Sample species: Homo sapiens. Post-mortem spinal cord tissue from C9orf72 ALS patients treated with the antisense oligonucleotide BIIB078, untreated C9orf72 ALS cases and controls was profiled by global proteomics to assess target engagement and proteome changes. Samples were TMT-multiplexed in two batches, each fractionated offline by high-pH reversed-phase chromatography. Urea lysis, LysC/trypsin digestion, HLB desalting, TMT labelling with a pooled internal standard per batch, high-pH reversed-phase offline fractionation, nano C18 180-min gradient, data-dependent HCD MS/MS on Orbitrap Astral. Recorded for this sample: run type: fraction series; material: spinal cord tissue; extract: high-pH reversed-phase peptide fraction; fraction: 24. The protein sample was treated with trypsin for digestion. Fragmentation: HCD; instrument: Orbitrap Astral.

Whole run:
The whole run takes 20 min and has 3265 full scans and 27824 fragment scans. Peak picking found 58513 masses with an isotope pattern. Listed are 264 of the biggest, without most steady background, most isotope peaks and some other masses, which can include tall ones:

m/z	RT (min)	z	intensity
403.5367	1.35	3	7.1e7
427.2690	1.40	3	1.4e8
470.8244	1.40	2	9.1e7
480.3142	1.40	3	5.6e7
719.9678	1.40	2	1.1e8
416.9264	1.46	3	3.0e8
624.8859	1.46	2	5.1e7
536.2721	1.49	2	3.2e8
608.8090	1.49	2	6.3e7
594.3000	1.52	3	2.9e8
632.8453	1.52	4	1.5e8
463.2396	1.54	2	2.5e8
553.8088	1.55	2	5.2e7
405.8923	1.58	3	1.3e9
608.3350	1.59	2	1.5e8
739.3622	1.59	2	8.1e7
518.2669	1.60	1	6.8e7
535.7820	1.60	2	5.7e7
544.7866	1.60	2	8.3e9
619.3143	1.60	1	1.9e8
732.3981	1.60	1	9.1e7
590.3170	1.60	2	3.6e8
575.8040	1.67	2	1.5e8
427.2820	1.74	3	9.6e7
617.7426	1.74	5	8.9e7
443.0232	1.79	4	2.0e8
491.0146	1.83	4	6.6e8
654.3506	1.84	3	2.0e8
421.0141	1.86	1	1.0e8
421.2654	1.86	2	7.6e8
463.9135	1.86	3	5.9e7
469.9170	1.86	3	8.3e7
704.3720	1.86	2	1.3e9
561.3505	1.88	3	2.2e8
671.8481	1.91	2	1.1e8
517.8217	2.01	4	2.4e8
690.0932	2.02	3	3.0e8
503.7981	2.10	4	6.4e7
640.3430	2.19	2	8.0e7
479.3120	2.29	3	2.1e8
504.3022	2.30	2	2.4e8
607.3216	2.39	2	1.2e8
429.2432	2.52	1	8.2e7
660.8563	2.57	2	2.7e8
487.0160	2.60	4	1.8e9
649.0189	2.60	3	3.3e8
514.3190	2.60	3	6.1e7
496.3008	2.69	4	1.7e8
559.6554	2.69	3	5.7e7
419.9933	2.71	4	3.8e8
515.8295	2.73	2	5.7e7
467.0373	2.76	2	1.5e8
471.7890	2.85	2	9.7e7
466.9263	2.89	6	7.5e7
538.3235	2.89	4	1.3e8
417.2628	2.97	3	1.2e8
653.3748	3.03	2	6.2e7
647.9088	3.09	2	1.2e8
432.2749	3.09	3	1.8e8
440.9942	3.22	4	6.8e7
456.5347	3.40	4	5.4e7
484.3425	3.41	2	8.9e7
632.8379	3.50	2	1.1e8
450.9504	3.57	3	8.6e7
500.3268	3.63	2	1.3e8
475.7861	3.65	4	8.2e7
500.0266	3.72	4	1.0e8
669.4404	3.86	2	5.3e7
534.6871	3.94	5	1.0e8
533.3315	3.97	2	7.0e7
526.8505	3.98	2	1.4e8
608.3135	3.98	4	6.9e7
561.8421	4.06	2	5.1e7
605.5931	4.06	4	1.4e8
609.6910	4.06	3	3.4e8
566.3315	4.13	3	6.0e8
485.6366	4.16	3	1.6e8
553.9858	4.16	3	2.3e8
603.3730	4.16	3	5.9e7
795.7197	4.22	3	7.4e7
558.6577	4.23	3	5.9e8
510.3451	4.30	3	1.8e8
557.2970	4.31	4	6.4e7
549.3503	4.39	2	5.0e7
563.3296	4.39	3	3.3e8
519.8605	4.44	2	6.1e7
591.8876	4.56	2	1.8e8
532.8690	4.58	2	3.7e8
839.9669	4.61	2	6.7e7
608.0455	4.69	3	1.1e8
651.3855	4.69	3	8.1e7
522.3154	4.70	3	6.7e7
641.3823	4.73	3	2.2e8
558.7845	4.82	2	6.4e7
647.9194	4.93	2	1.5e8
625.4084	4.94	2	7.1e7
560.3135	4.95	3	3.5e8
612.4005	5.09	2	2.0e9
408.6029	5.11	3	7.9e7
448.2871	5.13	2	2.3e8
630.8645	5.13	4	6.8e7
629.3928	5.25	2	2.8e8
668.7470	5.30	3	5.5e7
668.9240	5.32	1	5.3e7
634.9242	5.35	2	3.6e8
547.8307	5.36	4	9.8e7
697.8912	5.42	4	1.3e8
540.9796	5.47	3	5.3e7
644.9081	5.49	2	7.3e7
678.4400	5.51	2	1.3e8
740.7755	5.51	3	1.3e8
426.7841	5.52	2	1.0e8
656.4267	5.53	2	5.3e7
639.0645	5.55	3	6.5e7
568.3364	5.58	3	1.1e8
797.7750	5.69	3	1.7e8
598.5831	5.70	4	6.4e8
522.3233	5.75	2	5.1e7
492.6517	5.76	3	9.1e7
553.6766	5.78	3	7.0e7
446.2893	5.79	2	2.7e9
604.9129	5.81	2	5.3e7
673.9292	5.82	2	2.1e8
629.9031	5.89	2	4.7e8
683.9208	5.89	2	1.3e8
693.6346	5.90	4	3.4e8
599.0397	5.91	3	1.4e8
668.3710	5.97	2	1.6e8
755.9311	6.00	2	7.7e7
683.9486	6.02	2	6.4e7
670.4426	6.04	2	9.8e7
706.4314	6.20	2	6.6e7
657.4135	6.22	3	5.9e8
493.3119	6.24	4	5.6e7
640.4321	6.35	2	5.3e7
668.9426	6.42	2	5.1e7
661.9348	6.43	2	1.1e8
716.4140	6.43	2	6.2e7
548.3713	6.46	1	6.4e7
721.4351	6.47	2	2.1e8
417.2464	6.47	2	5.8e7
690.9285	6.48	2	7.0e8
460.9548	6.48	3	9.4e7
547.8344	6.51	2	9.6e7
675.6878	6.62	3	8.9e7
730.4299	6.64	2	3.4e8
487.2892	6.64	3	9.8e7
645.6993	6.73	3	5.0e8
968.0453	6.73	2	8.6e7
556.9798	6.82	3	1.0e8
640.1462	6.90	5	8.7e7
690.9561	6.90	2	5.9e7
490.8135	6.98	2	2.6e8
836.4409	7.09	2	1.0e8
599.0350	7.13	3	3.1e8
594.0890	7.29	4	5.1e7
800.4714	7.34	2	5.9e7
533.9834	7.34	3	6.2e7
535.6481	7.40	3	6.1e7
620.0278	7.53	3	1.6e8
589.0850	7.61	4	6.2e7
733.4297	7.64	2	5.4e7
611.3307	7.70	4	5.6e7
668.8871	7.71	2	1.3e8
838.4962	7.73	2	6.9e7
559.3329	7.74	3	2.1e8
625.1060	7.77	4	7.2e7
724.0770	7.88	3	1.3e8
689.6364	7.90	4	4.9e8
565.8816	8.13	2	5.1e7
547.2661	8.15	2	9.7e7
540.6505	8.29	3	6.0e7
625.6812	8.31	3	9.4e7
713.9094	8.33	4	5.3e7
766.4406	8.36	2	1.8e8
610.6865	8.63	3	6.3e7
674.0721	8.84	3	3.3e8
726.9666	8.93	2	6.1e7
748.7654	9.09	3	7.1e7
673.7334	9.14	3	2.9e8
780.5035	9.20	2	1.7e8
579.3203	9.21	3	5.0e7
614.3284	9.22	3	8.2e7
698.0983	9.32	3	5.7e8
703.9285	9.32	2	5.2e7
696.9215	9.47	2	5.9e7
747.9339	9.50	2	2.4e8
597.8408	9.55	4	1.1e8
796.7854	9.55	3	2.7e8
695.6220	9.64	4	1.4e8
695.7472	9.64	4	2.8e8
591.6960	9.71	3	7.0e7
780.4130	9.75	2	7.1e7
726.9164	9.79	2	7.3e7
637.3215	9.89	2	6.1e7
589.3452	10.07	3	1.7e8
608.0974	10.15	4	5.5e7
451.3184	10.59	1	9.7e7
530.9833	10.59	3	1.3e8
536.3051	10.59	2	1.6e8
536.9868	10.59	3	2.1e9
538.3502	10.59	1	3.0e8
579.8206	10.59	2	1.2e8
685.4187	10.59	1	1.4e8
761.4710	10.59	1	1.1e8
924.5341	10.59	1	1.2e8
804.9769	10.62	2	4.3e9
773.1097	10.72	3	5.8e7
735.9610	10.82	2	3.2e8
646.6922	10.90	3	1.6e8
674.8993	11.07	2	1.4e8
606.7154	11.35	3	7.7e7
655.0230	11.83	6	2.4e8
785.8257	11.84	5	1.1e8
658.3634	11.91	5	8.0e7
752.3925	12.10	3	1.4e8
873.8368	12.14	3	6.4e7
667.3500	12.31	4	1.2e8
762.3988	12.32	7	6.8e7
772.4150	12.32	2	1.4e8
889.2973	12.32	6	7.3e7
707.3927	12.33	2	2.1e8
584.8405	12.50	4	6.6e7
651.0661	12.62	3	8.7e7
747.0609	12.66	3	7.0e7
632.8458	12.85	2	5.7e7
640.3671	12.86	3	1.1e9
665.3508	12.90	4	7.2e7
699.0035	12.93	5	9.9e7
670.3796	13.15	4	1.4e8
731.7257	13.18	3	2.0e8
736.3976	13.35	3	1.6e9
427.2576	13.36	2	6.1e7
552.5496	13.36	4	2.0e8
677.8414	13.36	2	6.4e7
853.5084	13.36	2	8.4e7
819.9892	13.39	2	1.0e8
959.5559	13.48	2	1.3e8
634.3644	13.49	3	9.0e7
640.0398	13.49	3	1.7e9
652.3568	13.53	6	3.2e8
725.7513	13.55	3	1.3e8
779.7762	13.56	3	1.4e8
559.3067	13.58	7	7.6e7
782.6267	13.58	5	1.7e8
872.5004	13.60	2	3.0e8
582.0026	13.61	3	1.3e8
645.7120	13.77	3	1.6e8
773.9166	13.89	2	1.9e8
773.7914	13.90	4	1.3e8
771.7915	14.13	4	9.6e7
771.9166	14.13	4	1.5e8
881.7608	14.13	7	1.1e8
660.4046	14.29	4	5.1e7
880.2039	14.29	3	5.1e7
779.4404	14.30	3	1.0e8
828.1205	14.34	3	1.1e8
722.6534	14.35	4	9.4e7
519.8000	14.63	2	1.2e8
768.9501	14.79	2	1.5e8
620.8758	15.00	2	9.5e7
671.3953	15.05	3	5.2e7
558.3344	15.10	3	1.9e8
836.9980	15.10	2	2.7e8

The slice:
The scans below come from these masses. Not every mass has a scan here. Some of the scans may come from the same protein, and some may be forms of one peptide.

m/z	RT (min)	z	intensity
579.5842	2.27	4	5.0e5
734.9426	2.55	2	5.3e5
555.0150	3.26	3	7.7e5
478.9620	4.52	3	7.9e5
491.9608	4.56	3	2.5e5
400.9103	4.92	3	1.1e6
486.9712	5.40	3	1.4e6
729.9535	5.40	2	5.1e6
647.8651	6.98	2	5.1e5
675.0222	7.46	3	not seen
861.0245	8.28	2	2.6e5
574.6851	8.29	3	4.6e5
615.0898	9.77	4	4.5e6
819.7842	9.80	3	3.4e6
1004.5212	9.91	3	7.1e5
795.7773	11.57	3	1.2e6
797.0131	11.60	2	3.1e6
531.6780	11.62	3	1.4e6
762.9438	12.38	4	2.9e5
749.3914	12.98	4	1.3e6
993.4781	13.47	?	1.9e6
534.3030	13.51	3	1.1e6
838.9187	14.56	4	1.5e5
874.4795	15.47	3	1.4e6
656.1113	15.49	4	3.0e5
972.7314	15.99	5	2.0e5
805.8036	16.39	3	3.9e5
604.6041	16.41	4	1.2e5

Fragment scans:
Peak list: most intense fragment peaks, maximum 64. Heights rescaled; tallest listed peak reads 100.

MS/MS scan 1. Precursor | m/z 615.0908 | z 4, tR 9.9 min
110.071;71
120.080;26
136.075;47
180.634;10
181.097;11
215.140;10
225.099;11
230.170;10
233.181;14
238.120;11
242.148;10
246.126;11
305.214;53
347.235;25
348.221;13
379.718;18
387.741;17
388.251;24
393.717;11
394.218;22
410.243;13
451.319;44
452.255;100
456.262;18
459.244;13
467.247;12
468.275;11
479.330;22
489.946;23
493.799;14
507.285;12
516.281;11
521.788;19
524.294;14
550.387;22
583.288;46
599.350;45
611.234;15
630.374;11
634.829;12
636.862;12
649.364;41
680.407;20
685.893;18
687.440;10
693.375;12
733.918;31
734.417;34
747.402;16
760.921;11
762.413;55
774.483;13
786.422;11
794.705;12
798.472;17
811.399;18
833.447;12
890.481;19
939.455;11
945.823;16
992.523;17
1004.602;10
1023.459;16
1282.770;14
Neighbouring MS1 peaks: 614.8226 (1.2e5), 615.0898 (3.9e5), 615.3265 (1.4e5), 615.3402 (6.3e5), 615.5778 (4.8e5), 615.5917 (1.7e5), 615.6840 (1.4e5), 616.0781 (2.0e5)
Possible sequences:
- (+304.21)-FFYAGTPPAGLAADSHVK(+304.21): confident
Source protein: Endonuclease domain-containing 1 protein (ENDOD1, O94919)
Peak identities:
imm. H 110.071
imm. F 120.080
imm. Y 136.075
int(AGL) 242.148
cleaved tag 305.214
y4++ 387.741
y1 451.319
y7-H2O++ 507.285
y2 550.387
b2 599.350
y10++ 636.862
y3 687.440
y12++ 733.918
a3 734.417
b3 762.413
y4 774.483
b4 833.447
b5 890.481

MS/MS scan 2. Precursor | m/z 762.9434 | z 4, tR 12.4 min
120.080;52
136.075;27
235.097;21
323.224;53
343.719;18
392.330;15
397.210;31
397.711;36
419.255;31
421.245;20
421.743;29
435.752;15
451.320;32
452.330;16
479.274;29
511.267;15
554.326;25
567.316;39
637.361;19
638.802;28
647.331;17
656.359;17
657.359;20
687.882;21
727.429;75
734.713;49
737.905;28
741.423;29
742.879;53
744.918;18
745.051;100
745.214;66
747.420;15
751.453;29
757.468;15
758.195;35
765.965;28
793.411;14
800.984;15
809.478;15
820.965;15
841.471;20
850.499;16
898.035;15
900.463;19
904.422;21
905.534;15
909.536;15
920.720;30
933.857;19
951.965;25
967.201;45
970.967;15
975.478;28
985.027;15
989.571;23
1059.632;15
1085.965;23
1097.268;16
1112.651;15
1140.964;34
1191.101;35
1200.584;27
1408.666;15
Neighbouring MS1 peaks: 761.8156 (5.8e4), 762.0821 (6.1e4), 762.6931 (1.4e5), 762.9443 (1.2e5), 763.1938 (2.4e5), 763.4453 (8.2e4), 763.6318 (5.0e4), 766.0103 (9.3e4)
Possible sequences:
- (+304.21)-NPPDIVGK(+304.21)TSQVTLYVFEK(+304.21) selected as M+1: leaning
Source protein: Myelin protein P0 (MPZ, P25189), if the peptide is right
Peak identities:
imm. F 120.080
imm. Y 136.075
b1 419.255
y1 451.320
y3 727.429
prec-H2O++++ 758.195
b9++ 765.965
b10++ 809.478
b5 841.471
y5 989.571

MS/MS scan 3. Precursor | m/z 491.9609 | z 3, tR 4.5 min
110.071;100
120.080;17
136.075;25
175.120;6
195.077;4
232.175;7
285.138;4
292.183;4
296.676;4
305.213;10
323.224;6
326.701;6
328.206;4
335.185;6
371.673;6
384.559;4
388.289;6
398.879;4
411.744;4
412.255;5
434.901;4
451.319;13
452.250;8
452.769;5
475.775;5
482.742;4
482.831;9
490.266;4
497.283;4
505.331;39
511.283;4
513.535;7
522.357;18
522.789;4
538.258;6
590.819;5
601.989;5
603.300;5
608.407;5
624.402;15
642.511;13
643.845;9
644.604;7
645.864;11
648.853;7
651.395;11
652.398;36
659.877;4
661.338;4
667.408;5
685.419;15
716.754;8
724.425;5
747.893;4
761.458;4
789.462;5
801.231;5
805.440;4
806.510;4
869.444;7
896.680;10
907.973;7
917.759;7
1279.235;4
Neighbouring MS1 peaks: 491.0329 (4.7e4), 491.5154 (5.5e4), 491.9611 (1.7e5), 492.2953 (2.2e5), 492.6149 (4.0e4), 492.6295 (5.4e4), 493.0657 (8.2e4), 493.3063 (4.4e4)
Possible sequences:
- (+304.21)-SIFHYAK(+304.21): confident
Source protein: Myelin protein P0 (MPZ, P25189)
Peak identities:
imm. H 110.071
imm. F 120.080
imm. Y 136.075
cleaved tag 305.213
y4++ 411.744
y1 451.319
b2 505.331
y2 522.357
a3 624.402
b3 652.398
y3-H2O 667.408
y3 685.419
a4 761.458
b4 789.462
y4-NH3 805.440

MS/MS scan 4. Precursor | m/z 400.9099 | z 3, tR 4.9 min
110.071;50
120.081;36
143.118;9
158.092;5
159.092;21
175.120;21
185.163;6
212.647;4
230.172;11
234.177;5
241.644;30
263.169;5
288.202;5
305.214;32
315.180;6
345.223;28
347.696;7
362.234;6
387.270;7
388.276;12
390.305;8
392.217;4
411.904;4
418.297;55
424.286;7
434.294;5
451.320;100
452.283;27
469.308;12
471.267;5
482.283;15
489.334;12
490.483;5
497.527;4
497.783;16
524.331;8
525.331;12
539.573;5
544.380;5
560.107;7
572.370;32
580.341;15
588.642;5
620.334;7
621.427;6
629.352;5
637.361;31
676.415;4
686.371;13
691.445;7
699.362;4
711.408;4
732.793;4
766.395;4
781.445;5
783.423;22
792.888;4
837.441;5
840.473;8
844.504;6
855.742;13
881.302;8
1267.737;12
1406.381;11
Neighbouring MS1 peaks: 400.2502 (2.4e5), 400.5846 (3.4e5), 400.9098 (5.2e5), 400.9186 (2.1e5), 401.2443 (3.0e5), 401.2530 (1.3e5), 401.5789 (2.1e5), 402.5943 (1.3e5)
Possible sequences:
- (+304.21)-LPGFHGLR: confident
Source protein: Platelet-derived growth factor receptor beta (PDGFRB, P09619)
Peak identities:
imm. H 110.071
imm. F 120.081
y1-NH3 158.092
y1 175.120
y4++ 241.644
y2 288.202
cleaved tag 305.214
y5++ 315.180
y3 345.223
a1 390.305
y7++ 392.217
b1 418.297
y4 482.283
a3 544.380
b3 572.370
y5 629.352
y6 686.371
y7-NH3 766.395
y7 783.423

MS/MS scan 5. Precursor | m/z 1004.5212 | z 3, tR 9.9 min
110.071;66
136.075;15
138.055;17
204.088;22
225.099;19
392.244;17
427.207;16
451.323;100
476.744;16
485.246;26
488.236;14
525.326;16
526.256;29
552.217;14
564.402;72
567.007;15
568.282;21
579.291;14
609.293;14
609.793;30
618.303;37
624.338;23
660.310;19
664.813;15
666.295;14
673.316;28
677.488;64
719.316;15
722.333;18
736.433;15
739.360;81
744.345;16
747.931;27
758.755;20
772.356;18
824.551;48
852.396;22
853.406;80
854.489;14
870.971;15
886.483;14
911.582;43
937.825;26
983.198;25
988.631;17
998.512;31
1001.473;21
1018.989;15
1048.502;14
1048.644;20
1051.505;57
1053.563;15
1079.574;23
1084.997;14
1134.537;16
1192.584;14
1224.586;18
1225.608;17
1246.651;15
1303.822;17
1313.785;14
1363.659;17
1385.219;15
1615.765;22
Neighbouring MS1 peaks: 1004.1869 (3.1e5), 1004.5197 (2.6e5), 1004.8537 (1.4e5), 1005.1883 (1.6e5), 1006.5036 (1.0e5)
Possible sequences:
- (+304.21)-STMDNPTTTQYASLM(+15.99)HSFILK(+304.21) selected as M+1: confident
Source protein: Dynein light chain roadblock-type 1 (DYNLRB1, Q9NP97)
Peak identities:
imm. H 110.071
imm. Y 136.075
int(HS) 225.099
b1 392.244
y1 451.323
int(HSFI) 485.246
y2 564.402
b3 624.338
y3 677.488
b4 739.360
y4 824.551
b5 853.406
y12-NH3++ 870.971
y5 911.582
prec-NH3+++ 998.512
y6 1048.644
b7 1051.505
y16++ 1079.574
b17-H2O++ 1084.997
b8-H2O 1134.537
b10-H2O 1363.659
b12 1615.765

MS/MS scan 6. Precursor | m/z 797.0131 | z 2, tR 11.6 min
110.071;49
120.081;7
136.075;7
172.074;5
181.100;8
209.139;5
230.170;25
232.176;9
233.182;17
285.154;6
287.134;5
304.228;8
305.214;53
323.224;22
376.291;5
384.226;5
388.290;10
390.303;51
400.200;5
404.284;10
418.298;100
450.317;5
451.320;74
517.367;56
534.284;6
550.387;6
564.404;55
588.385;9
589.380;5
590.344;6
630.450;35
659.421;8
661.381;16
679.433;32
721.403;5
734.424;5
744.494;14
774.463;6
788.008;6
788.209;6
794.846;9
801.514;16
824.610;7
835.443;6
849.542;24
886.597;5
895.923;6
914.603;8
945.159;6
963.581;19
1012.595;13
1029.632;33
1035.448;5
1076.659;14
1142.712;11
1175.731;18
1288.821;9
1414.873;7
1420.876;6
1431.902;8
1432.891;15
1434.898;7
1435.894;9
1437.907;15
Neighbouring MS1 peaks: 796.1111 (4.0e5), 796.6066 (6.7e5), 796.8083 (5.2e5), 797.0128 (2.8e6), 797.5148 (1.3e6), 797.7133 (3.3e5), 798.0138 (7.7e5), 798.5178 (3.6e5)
Possible sequences:
- (+304.21)-IVLNGIDLK(+304.21): confident
Source protein: UDP-N-acetylglucosamine--peptide N-acetylglucosaminyltransferase 110 kDa subunit (OGT, O15294)
Peak identities:
int(LNG) 285.154
cleaved tag 305.214
int(VLNG) 384.226
a1 390.303
b1 418.298
y1 451.320
b2 517.367
y2 564.404
b3 630.450
y3 679.433
b4 744.494
prec-H2O++ 788.008
b5 801.514
y5 849.542
b6 914.603
y6 963.581
b7-NH3 1012.595
b7 1029.632
y7 1076.659
b8 1142.712
y8 1175.731

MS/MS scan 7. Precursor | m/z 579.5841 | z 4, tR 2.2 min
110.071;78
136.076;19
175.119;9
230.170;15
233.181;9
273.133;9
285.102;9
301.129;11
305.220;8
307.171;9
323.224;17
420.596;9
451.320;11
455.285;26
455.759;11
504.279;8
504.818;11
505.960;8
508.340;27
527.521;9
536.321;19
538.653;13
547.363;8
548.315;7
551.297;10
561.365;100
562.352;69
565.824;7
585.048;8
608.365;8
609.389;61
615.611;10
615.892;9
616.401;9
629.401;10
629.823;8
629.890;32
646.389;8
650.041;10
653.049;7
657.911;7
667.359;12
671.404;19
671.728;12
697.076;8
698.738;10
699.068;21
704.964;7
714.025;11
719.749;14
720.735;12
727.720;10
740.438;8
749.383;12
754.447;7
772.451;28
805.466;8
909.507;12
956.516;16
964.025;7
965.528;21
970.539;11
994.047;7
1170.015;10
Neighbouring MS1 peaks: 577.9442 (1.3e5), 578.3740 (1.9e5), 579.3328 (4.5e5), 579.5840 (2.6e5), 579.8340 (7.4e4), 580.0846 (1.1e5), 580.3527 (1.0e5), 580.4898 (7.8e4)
Possible sequences:
- (+304.21)-K(+304.21)GDVLHM(+15.99)HYTGK(+304.21) selected as M+1: confident
Source protein: Peptidyl-prolyl cis-trans isomerase FKBP2 (FKBP2, P26885)
Peak identities:
imm. H 110.071
imm. Y 136.076
int(HY-CO) 273.133
int(HM(+15.99)) 285.102
int(HY) 301.129
y1 451.320
b3++ 455.285
b4++ 504.818
y2 508.340
b5++ 561.365
y3 609.389
b6++ 629.890
y4-H2O 754.447
y4 772.451
y5 909.507

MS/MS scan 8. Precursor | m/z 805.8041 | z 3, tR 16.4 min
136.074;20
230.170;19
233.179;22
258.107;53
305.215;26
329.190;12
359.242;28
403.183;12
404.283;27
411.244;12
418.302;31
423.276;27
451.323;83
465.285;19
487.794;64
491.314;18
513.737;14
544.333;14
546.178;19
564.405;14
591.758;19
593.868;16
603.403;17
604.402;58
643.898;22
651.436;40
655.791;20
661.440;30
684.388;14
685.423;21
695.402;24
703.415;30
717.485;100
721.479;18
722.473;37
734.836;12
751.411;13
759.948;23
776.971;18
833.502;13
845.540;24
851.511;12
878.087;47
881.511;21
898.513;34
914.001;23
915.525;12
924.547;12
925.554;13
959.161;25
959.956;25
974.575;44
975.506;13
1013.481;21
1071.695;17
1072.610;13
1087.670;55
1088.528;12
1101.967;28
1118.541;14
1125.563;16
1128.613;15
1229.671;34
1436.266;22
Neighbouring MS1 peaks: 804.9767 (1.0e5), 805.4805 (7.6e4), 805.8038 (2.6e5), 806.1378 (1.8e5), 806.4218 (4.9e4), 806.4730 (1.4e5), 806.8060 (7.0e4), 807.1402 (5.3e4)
Possible sequences:
- (+304.21)-VSIIQELVTNYEASLK(+304.21): confident
Source protein: N-alpha-acetyltransferase 16, NatA auxiliary subunit (NAA16, Q6N069)
Peak identities:
imm. Y 136.074
cleaved tag 305.215
b1 404.283
y1 451.323
b2 491.314
y2 564.405
b3 604.402
y3 651.436
b4 717.485
y4 722.473
y5-H2O 833.502
b5 845.540
y5 851.511
b6 974.575
b7 1087.670
y7 1128.613
y8 1229.671

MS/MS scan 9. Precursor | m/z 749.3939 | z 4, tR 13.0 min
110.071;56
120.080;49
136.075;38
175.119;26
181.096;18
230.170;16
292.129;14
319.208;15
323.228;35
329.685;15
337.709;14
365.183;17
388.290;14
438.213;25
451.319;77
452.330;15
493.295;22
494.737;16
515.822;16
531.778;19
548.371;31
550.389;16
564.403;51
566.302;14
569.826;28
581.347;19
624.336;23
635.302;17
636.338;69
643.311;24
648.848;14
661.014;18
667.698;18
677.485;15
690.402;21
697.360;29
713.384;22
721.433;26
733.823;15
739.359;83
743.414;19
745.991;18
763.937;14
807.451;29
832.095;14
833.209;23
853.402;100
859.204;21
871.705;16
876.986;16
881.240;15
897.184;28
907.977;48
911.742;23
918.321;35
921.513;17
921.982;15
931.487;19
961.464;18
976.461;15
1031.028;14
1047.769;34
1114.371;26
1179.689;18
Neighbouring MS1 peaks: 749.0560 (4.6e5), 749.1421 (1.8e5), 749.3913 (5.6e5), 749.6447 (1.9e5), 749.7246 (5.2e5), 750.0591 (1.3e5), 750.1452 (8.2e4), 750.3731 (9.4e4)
Possible sequences:
- (+304.21)-STMDNPTTTQYASLMHSFILK(+304.21): confident
Source protein: Dynein light chain roadblock-type 1 (DYNLRB1, Q9NP97)
Peak identities:
imm. H 110.071
imm. F 120.080
imm. Y 136.075
y1 451.319
b2 493.295
y6-H2O++ 515.822
y2 564.403
y7-H2O++ 581.347
b3 624.336
y3 677.485
y9++ 690.402
b4 739.359
y11++ 807.451
b5 853.402
y7 1179.689

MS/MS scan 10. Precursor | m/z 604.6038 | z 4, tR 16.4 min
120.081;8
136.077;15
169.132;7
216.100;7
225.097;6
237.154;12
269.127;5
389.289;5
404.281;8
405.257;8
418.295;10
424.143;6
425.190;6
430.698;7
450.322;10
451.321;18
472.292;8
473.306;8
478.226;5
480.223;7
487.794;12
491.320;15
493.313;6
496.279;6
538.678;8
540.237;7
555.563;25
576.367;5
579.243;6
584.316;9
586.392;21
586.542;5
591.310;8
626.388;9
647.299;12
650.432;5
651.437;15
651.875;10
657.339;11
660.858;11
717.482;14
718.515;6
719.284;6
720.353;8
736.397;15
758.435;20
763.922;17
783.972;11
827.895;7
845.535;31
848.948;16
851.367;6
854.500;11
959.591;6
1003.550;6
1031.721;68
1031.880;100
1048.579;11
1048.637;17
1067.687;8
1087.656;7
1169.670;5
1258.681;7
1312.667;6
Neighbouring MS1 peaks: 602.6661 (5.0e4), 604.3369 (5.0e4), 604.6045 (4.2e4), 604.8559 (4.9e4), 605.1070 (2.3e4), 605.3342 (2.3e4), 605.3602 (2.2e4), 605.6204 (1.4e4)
Same neutral mass as scan 8, in a different charge state and at about the same time. Recurring here: scan 8's b1, b2, b4, b5, b7, y1 and y3.
Possible sequences:
- (+304.21)-VSIIQELVTNYEASLK(+304.21): fairly confident
Source protein: N-alpha-acetyltransferase 16, NatA auxiliary subunit (NAA16, Q6N069)
Peak identities:
imm. Y 136.077
b1 404.281
y1 451.321
b2-H2O 473.306
b2 491.320
b3-H2O 586.392
y3 651.437
b4 717.482
b5 845.535
b7 1087.656

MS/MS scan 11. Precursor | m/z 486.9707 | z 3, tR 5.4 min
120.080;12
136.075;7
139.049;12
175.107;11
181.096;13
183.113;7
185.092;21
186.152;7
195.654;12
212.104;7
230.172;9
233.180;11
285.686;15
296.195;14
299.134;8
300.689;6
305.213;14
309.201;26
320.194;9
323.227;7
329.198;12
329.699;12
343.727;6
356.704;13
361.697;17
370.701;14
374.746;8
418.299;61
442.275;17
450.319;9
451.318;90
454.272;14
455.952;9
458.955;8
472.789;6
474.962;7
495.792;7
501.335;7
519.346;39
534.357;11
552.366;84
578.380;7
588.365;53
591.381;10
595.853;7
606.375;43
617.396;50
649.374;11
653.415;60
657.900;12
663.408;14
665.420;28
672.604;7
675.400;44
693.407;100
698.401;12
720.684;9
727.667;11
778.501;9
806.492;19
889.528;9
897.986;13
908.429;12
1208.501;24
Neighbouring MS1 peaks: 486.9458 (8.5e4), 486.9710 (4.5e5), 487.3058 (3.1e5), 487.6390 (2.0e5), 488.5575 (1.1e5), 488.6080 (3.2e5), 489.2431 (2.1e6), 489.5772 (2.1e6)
Possible sequences:
- (+304.21)-LTSSLTTK(+304.21): fairly confident
- (+304.21)-LTSSITTK(+304.21): doubtful
The sequence fits with Ile and with Leu.
Source protein: Cytochrome b-c1 complex subunit 2, mitochondrial (UQCRC2, P22695) (or a close relative)
Peak identities (best match):
cleaved tag 305.213
y4-H2O++ 374.746
b1 418.299
y1 451.318
b2-H2O 501.335
b2 519.346
y2-H2O 534.357
y2 552.366
a3 578.380
b3-H2O 588.365
b3 606.375
y3 653.415
b4-H2O 675.400
b4 693.407
a5 778.501
b5 806.492
b6-H2O 889.528

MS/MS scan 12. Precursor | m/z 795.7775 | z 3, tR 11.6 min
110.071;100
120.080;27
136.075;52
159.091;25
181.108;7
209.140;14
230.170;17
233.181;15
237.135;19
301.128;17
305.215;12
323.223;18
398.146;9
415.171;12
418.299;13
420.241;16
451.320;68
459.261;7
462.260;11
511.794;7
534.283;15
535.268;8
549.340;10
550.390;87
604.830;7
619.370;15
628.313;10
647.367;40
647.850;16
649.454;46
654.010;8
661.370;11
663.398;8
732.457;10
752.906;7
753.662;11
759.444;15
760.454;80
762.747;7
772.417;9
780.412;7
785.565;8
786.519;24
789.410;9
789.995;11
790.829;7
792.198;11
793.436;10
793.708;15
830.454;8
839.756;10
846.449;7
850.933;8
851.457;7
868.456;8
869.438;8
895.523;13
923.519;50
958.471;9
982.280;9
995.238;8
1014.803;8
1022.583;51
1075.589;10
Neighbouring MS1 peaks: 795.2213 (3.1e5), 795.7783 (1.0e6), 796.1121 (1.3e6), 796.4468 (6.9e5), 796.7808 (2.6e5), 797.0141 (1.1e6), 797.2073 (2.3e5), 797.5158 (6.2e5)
Possible sequences:
- (+304.21)-DNLLYVWNNYHVVK(+304.21): confident
Source protein: Adhesion G protein-coupled receptor L3 (ADGRL3, Q9HAR2)
Peak identities:
imm. H 110.071
imm. Y 136.075
imm. W 159.091
int(HV-CO) 209.140
int(HV) 237.135
int(WN) 301.128
cleaved tag 305.215
int(WNN) 415.171
b1 420.241
y1 451.320
b2 534.283
y2 550.390
a3 619.370
b3 647.367
y3 649.454
a4 732.457
b4 760.454
y4 786.519
a5 895.523
b5 923.519
b6 1022.583

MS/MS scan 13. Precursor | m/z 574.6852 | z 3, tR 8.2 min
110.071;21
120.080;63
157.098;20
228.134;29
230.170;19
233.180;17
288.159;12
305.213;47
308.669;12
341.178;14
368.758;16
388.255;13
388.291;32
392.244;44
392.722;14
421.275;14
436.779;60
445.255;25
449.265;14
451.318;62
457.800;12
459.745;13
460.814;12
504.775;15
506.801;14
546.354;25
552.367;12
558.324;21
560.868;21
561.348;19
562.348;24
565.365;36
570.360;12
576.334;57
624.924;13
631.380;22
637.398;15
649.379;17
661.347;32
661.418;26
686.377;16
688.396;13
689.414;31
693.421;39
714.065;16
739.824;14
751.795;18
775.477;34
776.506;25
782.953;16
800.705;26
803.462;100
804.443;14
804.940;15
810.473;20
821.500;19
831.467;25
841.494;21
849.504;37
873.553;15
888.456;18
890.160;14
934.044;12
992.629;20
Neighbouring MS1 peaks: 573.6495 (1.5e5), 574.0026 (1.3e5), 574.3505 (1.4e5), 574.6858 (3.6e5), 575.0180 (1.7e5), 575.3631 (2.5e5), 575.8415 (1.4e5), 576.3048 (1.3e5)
Possible sequences:
- (+304.21)-GSLSLSPPLNK(+304.21) selected as M+1: fairly confident
- (+304.21)-SPSLNLLQNK(+304.21): doubtful
The fragments do not clearly separate these candidates.
Source protein: Intraflagellar transport protein 22 homolog (IFT22, Q9H7X7)
Peak identities (best match):
cleaved tag 305.213
y4++ 388.255
a2 421.275
y5++ 436.779
b2 449.265
y1 451.318
b3 562.348
y2 565.365
b4-H2O 631.380
b4 649.379
y3-NH3 661.418
a6 821.500
b6 849.504

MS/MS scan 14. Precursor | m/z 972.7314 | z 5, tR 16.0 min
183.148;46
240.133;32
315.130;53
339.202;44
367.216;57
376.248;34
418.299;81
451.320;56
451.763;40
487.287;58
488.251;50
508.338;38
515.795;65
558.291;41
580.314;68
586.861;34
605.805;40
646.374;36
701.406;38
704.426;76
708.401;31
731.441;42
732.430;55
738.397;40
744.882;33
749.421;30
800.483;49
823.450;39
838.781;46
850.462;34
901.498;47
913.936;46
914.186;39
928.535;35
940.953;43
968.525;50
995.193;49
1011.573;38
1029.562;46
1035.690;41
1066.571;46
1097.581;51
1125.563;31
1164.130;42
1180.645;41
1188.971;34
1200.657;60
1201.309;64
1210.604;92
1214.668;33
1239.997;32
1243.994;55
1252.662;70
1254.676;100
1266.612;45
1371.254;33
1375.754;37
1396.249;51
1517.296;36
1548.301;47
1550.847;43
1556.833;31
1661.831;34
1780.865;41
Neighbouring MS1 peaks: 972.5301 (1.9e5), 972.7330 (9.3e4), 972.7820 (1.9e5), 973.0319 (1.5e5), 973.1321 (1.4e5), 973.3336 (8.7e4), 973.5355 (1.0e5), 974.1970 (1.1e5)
Possible sequences:
- (+304.21)-GEQLLGAGEVFAIGPLQLYAVTEQLQQGK(+304.21)PTC(+57.02)ASGDAK(+304.21) selected as M+2: tentative
Source protein: Nischarin (NISCH, Q9Y2I1), if the peptide is right
Peak identities:
y1 451.320
y9++ 605.805
a4 704.426
b4 732.430
y11++ 850.462
y28+++ 1200.657
y9 1210.604
y18-H2O++ 1254.676

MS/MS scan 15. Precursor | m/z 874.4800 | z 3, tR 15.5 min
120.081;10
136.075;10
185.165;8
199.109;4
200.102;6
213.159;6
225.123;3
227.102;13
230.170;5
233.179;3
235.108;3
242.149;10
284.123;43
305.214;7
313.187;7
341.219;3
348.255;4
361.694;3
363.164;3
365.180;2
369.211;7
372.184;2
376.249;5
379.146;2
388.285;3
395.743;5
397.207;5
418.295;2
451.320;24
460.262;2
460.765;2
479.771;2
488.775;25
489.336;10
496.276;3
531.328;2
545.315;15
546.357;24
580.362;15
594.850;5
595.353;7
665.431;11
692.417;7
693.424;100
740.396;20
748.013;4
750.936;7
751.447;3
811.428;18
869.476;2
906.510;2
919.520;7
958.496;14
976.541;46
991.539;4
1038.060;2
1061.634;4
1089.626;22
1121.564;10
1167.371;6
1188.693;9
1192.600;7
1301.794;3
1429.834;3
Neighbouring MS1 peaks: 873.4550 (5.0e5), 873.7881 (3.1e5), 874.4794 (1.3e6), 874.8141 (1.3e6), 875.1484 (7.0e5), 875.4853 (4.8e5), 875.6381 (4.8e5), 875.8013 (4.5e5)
Possible sequences:
- (+304.21)-ALGFPEGLVIQAYFAC(+57.02)EK(+304.21): confident
Source protein: UV excision repair protein RAD23 homolog B (RAD23B, P54727)
Peak identities:
imm. F 120.081
imm. Y 136.075
int(LV-CO) 185.165
int(PE-CO) 199.109
int(QA) 200.102
int(LV) 213.159
int(PE) 227.102
int(AY) 235.108
int(IQ) 242.149
int(PEG) 284.123
cleaved tag 305.214
int(IQA) 313.187
int(VIQ) 341.219
a1 348.255
y3-H2O++ 361.694
int(QAY) 363.164
b1 376.249
int(FAC(+57.02)) 379.146
int(PEGL) 397.207
y1 451.320
b2 489.336
int(PEGLV) 496.276
b3 546.357
y2 580.362
a4 665.431
b4 693.424
y3 740.396
y4 811.428
b6 919.520
y5 958.496
b7 976.541
a8 1061.634
b8 1089.626
y6 1121.564
b9 1188.693
y7 1192.600
b11 1429.834

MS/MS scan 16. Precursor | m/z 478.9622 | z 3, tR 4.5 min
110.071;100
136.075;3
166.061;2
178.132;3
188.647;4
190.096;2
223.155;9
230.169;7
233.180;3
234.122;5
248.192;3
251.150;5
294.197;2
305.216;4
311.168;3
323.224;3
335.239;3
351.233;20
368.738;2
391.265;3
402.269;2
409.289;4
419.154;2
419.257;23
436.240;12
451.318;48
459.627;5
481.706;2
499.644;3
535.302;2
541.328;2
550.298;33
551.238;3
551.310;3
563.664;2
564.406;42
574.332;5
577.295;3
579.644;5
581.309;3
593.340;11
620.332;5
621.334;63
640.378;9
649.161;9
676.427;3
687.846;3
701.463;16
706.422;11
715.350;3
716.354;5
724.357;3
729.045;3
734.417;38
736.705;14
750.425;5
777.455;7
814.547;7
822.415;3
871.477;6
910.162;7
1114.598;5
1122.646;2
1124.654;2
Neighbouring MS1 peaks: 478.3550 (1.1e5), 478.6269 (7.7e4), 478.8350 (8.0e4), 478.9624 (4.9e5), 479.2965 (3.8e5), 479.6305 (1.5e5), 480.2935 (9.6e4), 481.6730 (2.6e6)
Possible sequences:
- (+304.21)-NMALHLK(+304.21): confident
Source protein: Girdin (CCDC88A, Q3V6T2)
Peak identities:
imm. H 110.071
int(LH-CO) 223.155
int(LH) 251.150
cleaved tag 305.216
y3++ 351.233
a1 391.265
b1 419.257
b5++ 436.240
y1 451.318
b2 550.298
y2 564.406
a3 593.340
b3 621.334
y3 701.463
a4 706.422
b4 734.417
y4 814.547
b5 871.477

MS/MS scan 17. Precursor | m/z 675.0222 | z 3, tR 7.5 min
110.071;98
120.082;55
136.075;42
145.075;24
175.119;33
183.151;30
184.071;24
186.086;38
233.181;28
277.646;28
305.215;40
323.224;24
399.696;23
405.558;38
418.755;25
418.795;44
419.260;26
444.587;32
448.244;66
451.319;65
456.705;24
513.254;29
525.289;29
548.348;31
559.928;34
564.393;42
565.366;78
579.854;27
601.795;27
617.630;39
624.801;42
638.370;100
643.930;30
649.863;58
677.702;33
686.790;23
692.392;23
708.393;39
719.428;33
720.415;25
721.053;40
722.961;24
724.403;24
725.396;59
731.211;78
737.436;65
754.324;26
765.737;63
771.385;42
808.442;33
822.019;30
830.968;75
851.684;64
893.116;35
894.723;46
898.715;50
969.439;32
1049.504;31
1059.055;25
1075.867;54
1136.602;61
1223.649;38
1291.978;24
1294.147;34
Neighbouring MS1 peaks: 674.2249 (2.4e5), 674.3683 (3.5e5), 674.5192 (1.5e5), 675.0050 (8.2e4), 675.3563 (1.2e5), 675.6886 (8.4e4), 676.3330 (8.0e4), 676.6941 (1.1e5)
Possible sequences:
- (+304.21)-LFC(+57.02)TSC(+57.02)NVVLNHVR: confident
Source protein: CGG triplet repeat-binding protein 1 (CGGBP1, Q9UFW8)
Peak identities:
imm. H 110.071
imm. F 120.082
y1 175.119
cleaved tag 305.215
y7++ 418.755
y7++ iso1 419.260
y4 525.289
b2 565.366
y5 638.370
y6-NH3 720.415
b3 725.396
y6 737.436
b4-H2O 808.442

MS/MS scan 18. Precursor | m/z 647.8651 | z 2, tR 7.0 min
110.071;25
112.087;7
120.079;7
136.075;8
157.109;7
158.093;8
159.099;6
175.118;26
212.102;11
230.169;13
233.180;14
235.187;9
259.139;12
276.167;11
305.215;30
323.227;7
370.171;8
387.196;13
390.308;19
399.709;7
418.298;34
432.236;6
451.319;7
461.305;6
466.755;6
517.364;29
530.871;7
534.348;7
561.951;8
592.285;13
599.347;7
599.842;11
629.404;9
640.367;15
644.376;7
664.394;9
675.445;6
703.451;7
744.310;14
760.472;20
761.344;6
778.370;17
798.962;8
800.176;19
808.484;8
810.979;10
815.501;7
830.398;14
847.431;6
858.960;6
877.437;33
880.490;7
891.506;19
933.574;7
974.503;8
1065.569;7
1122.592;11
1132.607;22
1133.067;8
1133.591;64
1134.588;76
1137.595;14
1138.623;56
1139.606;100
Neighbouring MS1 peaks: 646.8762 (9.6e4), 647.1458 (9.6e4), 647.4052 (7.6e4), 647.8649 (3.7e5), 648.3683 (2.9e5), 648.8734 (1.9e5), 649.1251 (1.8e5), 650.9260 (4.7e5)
Possible sequences:
- (+304.21)-IVWGMQTR: confident
Source protein: ATP-citrate synthase (ACLY, P53396)
Peak identities:
imm. R-NH3 112.087
y1-H2O 157.109
y1-NH3 158.093
y1 175.118
y2-NH3 259.139
y2 276.167
cleaved tag 305.215
y3-NH3 387.196
a1 390.308
b1 418.298
b2 517.364
y5 592.285
a3 675.445
b3 703.451
b4 760.472
y6-NH3 761.344
y6 778.370
y7 877.437
b5 891.506

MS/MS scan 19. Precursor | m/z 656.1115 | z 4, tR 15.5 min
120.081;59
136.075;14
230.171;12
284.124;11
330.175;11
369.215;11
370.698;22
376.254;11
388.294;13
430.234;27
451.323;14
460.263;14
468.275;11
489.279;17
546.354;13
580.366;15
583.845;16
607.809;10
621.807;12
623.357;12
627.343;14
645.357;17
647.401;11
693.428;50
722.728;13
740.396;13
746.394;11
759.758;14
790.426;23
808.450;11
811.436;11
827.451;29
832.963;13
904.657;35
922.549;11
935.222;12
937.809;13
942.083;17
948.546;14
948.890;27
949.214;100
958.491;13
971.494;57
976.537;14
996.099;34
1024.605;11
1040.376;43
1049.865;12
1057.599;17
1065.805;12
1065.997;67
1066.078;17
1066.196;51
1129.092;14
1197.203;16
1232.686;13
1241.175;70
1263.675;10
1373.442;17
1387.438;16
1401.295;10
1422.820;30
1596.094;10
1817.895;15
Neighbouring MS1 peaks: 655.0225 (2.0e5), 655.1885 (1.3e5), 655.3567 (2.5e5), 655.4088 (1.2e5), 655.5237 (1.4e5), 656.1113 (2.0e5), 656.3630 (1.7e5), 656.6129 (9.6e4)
Same neutral mass as scan 15, in a different charge state and at about the same time. Shared peaks include scan 15's b3, b4, b7, y1, y2, y3, y4 and y5.
Possible sequences:
- (+304.21)-ALGFPEGLVIQAYFAC(+57.02)EK(+304.21): confident
Source protein: UV excision repair protein RAD23 homolog B (RAD23B, P54727)
Peak identities:
imm. F 120.081
imm. Y 136.075
y3++ 370.698
b1 376.254
y1 451.323
b3 546.354
y2 580.366
b4 693.428
y3 740.396
y4 811.436
a7 948.546
y5 958.491
b7 976.537

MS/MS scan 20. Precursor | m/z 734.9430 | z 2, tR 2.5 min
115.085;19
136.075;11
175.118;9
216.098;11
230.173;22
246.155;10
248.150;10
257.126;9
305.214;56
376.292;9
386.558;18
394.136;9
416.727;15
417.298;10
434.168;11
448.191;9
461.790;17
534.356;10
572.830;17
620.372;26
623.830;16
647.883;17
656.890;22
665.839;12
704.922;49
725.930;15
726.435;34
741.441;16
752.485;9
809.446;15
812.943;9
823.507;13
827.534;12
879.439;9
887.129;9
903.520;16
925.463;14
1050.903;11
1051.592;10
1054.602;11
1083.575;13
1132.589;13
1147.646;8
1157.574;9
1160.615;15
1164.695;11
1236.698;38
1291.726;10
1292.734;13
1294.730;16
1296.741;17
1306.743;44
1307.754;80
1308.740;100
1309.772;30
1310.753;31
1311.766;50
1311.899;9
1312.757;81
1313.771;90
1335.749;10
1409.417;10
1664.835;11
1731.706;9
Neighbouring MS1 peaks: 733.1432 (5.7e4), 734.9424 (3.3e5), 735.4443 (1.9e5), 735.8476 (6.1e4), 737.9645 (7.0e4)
Possible sequences: unassigned

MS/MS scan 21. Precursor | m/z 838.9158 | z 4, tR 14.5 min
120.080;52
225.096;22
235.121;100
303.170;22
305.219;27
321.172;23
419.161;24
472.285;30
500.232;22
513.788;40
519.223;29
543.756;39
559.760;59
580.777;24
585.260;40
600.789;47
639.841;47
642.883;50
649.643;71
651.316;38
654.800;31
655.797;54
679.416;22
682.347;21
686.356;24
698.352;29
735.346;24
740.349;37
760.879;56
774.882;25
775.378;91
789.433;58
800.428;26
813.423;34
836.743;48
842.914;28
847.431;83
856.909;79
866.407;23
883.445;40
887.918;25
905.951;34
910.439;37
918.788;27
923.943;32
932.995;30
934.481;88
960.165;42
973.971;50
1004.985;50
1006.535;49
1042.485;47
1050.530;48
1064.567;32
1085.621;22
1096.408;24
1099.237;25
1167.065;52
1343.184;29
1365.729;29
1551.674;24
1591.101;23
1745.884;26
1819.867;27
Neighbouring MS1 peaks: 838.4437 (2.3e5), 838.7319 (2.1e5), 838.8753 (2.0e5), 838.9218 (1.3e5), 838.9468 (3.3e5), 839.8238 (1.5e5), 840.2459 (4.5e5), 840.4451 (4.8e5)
Possible sequences: unknown

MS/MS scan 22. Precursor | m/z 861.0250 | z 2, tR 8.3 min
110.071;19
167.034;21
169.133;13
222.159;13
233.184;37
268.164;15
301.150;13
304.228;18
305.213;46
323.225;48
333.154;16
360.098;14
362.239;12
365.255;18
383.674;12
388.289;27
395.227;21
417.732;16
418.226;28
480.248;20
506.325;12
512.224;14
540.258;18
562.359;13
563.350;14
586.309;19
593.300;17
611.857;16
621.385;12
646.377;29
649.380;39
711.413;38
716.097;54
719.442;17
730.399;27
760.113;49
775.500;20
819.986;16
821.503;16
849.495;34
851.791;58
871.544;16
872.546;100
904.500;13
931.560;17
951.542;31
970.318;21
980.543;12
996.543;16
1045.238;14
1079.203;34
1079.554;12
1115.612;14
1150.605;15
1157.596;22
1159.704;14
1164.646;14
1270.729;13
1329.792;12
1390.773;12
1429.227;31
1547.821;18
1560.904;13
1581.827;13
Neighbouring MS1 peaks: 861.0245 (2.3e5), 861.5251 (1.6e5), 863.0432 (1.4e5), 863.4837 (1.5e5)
Possible sequences:
- (+304.21)-GSLSLSPPLNK(+304.21): confident
Source protein: Intraflagellar transport protein 22 homolog (IFT22, Q9H7X7)
Peak identities:
cleaved tag 305.213
b1 362.239
b3 562.359
a4 621.385
b4 649.380
y4 775.500
a6 821.503
b6 849.495
y5 872.546
y8 1159.704
b10 1270.729

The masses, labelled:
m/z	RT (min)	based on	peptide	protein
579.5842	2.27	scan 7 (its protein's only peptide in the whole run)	(+304.21)-K(+304.21)GDVLHM(+15.99)HYTGK(+304.21) selected as M+1	FKBP2 (rests on one peptide)
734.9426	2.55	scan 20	unassigned	-
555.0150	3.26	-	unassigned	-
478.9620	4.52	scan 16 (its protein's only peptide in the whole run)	(+304.21)-NMALHLK(+304.21)	CCDC88A (rests on one peptide)
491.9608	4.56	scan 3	(+304.21)-SIFHYAK(+304.21)	MPZ
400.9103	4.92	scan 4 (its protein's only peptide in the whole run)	(+304.21)-LPGFHGLR	PDGFRB (rests on one peptide)
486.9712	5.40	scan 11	(+304.21)-LTSSLTTK(+304.21)	UQCRC2 (or a close relative)
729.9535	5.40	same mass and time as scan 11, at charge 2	(+304.21)-LTSSLTTK(+304.21)	UQCRC2 (or a close relative)
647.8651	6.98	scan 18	(+304.21)-IVWGMQTR	ACLY
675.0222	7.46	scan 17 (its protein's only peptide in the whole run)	(+304.21)-LFC(+57.02)TSC(+57.02)NVVLNHVR	CGGBP1 (rests on one peptide)
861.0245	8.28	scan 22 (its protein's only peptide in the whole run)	(+304.21)-GSLSLSPPLNK(+304.21)	IFT22 (rests on one peptide)
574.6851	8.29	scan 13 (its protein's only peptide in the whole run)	(+304.21)-GSLSLSPPLNK(+304.21) selected as M+1	IFT22 (rests on one peptide)
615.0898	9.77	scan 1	(+304.21)-FFYAGTPPAGLAADSHVK(+304.21)	ENDOD1
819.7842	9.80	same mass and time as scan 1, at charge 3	(+304.21)-FFYAGTPPAGLAADSHVK(+304.21)	ENDOD1
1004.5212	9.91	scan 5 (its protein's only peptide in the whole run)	(+304.21)-STMDNPTTTQYASLM(+15.99)HSFILK(+304.21) selected as M+1	DYNLRB1 (rests on one peptide)
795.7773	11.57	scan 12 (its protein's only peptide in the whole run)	(+304.21)-DNLLYVWNNYHVVK(+304.21)	ADGRL3 (rests on one peptide)
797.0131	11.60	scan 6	(+304.21)-IVLNGIDLK(+304.21)	OGT
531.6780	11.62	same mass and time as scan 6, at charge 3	(+304.21)-IVLNGIDLK(+304.21)	OGT
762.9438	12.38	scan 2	(+304.21)-NPPDIVGK(+304.21)TSQVTLYVFEK(+304.21) selected as M+1 (uncertain)	MPZ, if the peptide is right
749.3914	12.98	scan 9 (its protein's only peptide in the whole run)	(+304.21)-STMDNPTTTQYASLMHSFILK(+304.21)	DYNLRB1 (rests on one peptide)
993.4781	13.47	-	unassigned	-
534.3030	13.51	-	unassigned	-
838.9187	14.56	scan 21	unassigned	-
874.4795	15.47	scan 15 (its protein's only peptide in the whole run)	(+304.21)-ALGFPEGLVIQAYFAC(+57.02)EK(+304.21)	RAD23B (rests on one peptide)
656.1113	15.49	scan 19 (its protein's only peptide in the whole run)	(+304.21)-ALGFPEGLVIQAYFAC(+57.02)EK(+304.21)	RAD23B (rests on one peptide)
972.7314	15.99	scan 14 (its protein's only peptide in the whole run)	(+304.21)-GEQLLGAGEVFAIGPLQLYAVTEQLQQGK(+304.21)PTC(+57.02)ASGDAK(+304.21) selected as M+2 (uncertain)	NISCH, if the peptide is right (rests on one peptide)
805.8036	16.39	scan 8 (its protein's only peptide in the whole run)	(+304.21)-VSIIQELVTNYEASLK(+304.21)	NAA16 (rests on one peptide)
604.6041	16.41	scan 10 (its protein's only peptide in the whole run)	(+304.21)-VSIIQELVTNYEASLK(+304.21)	NAA16 (rests on one peptide)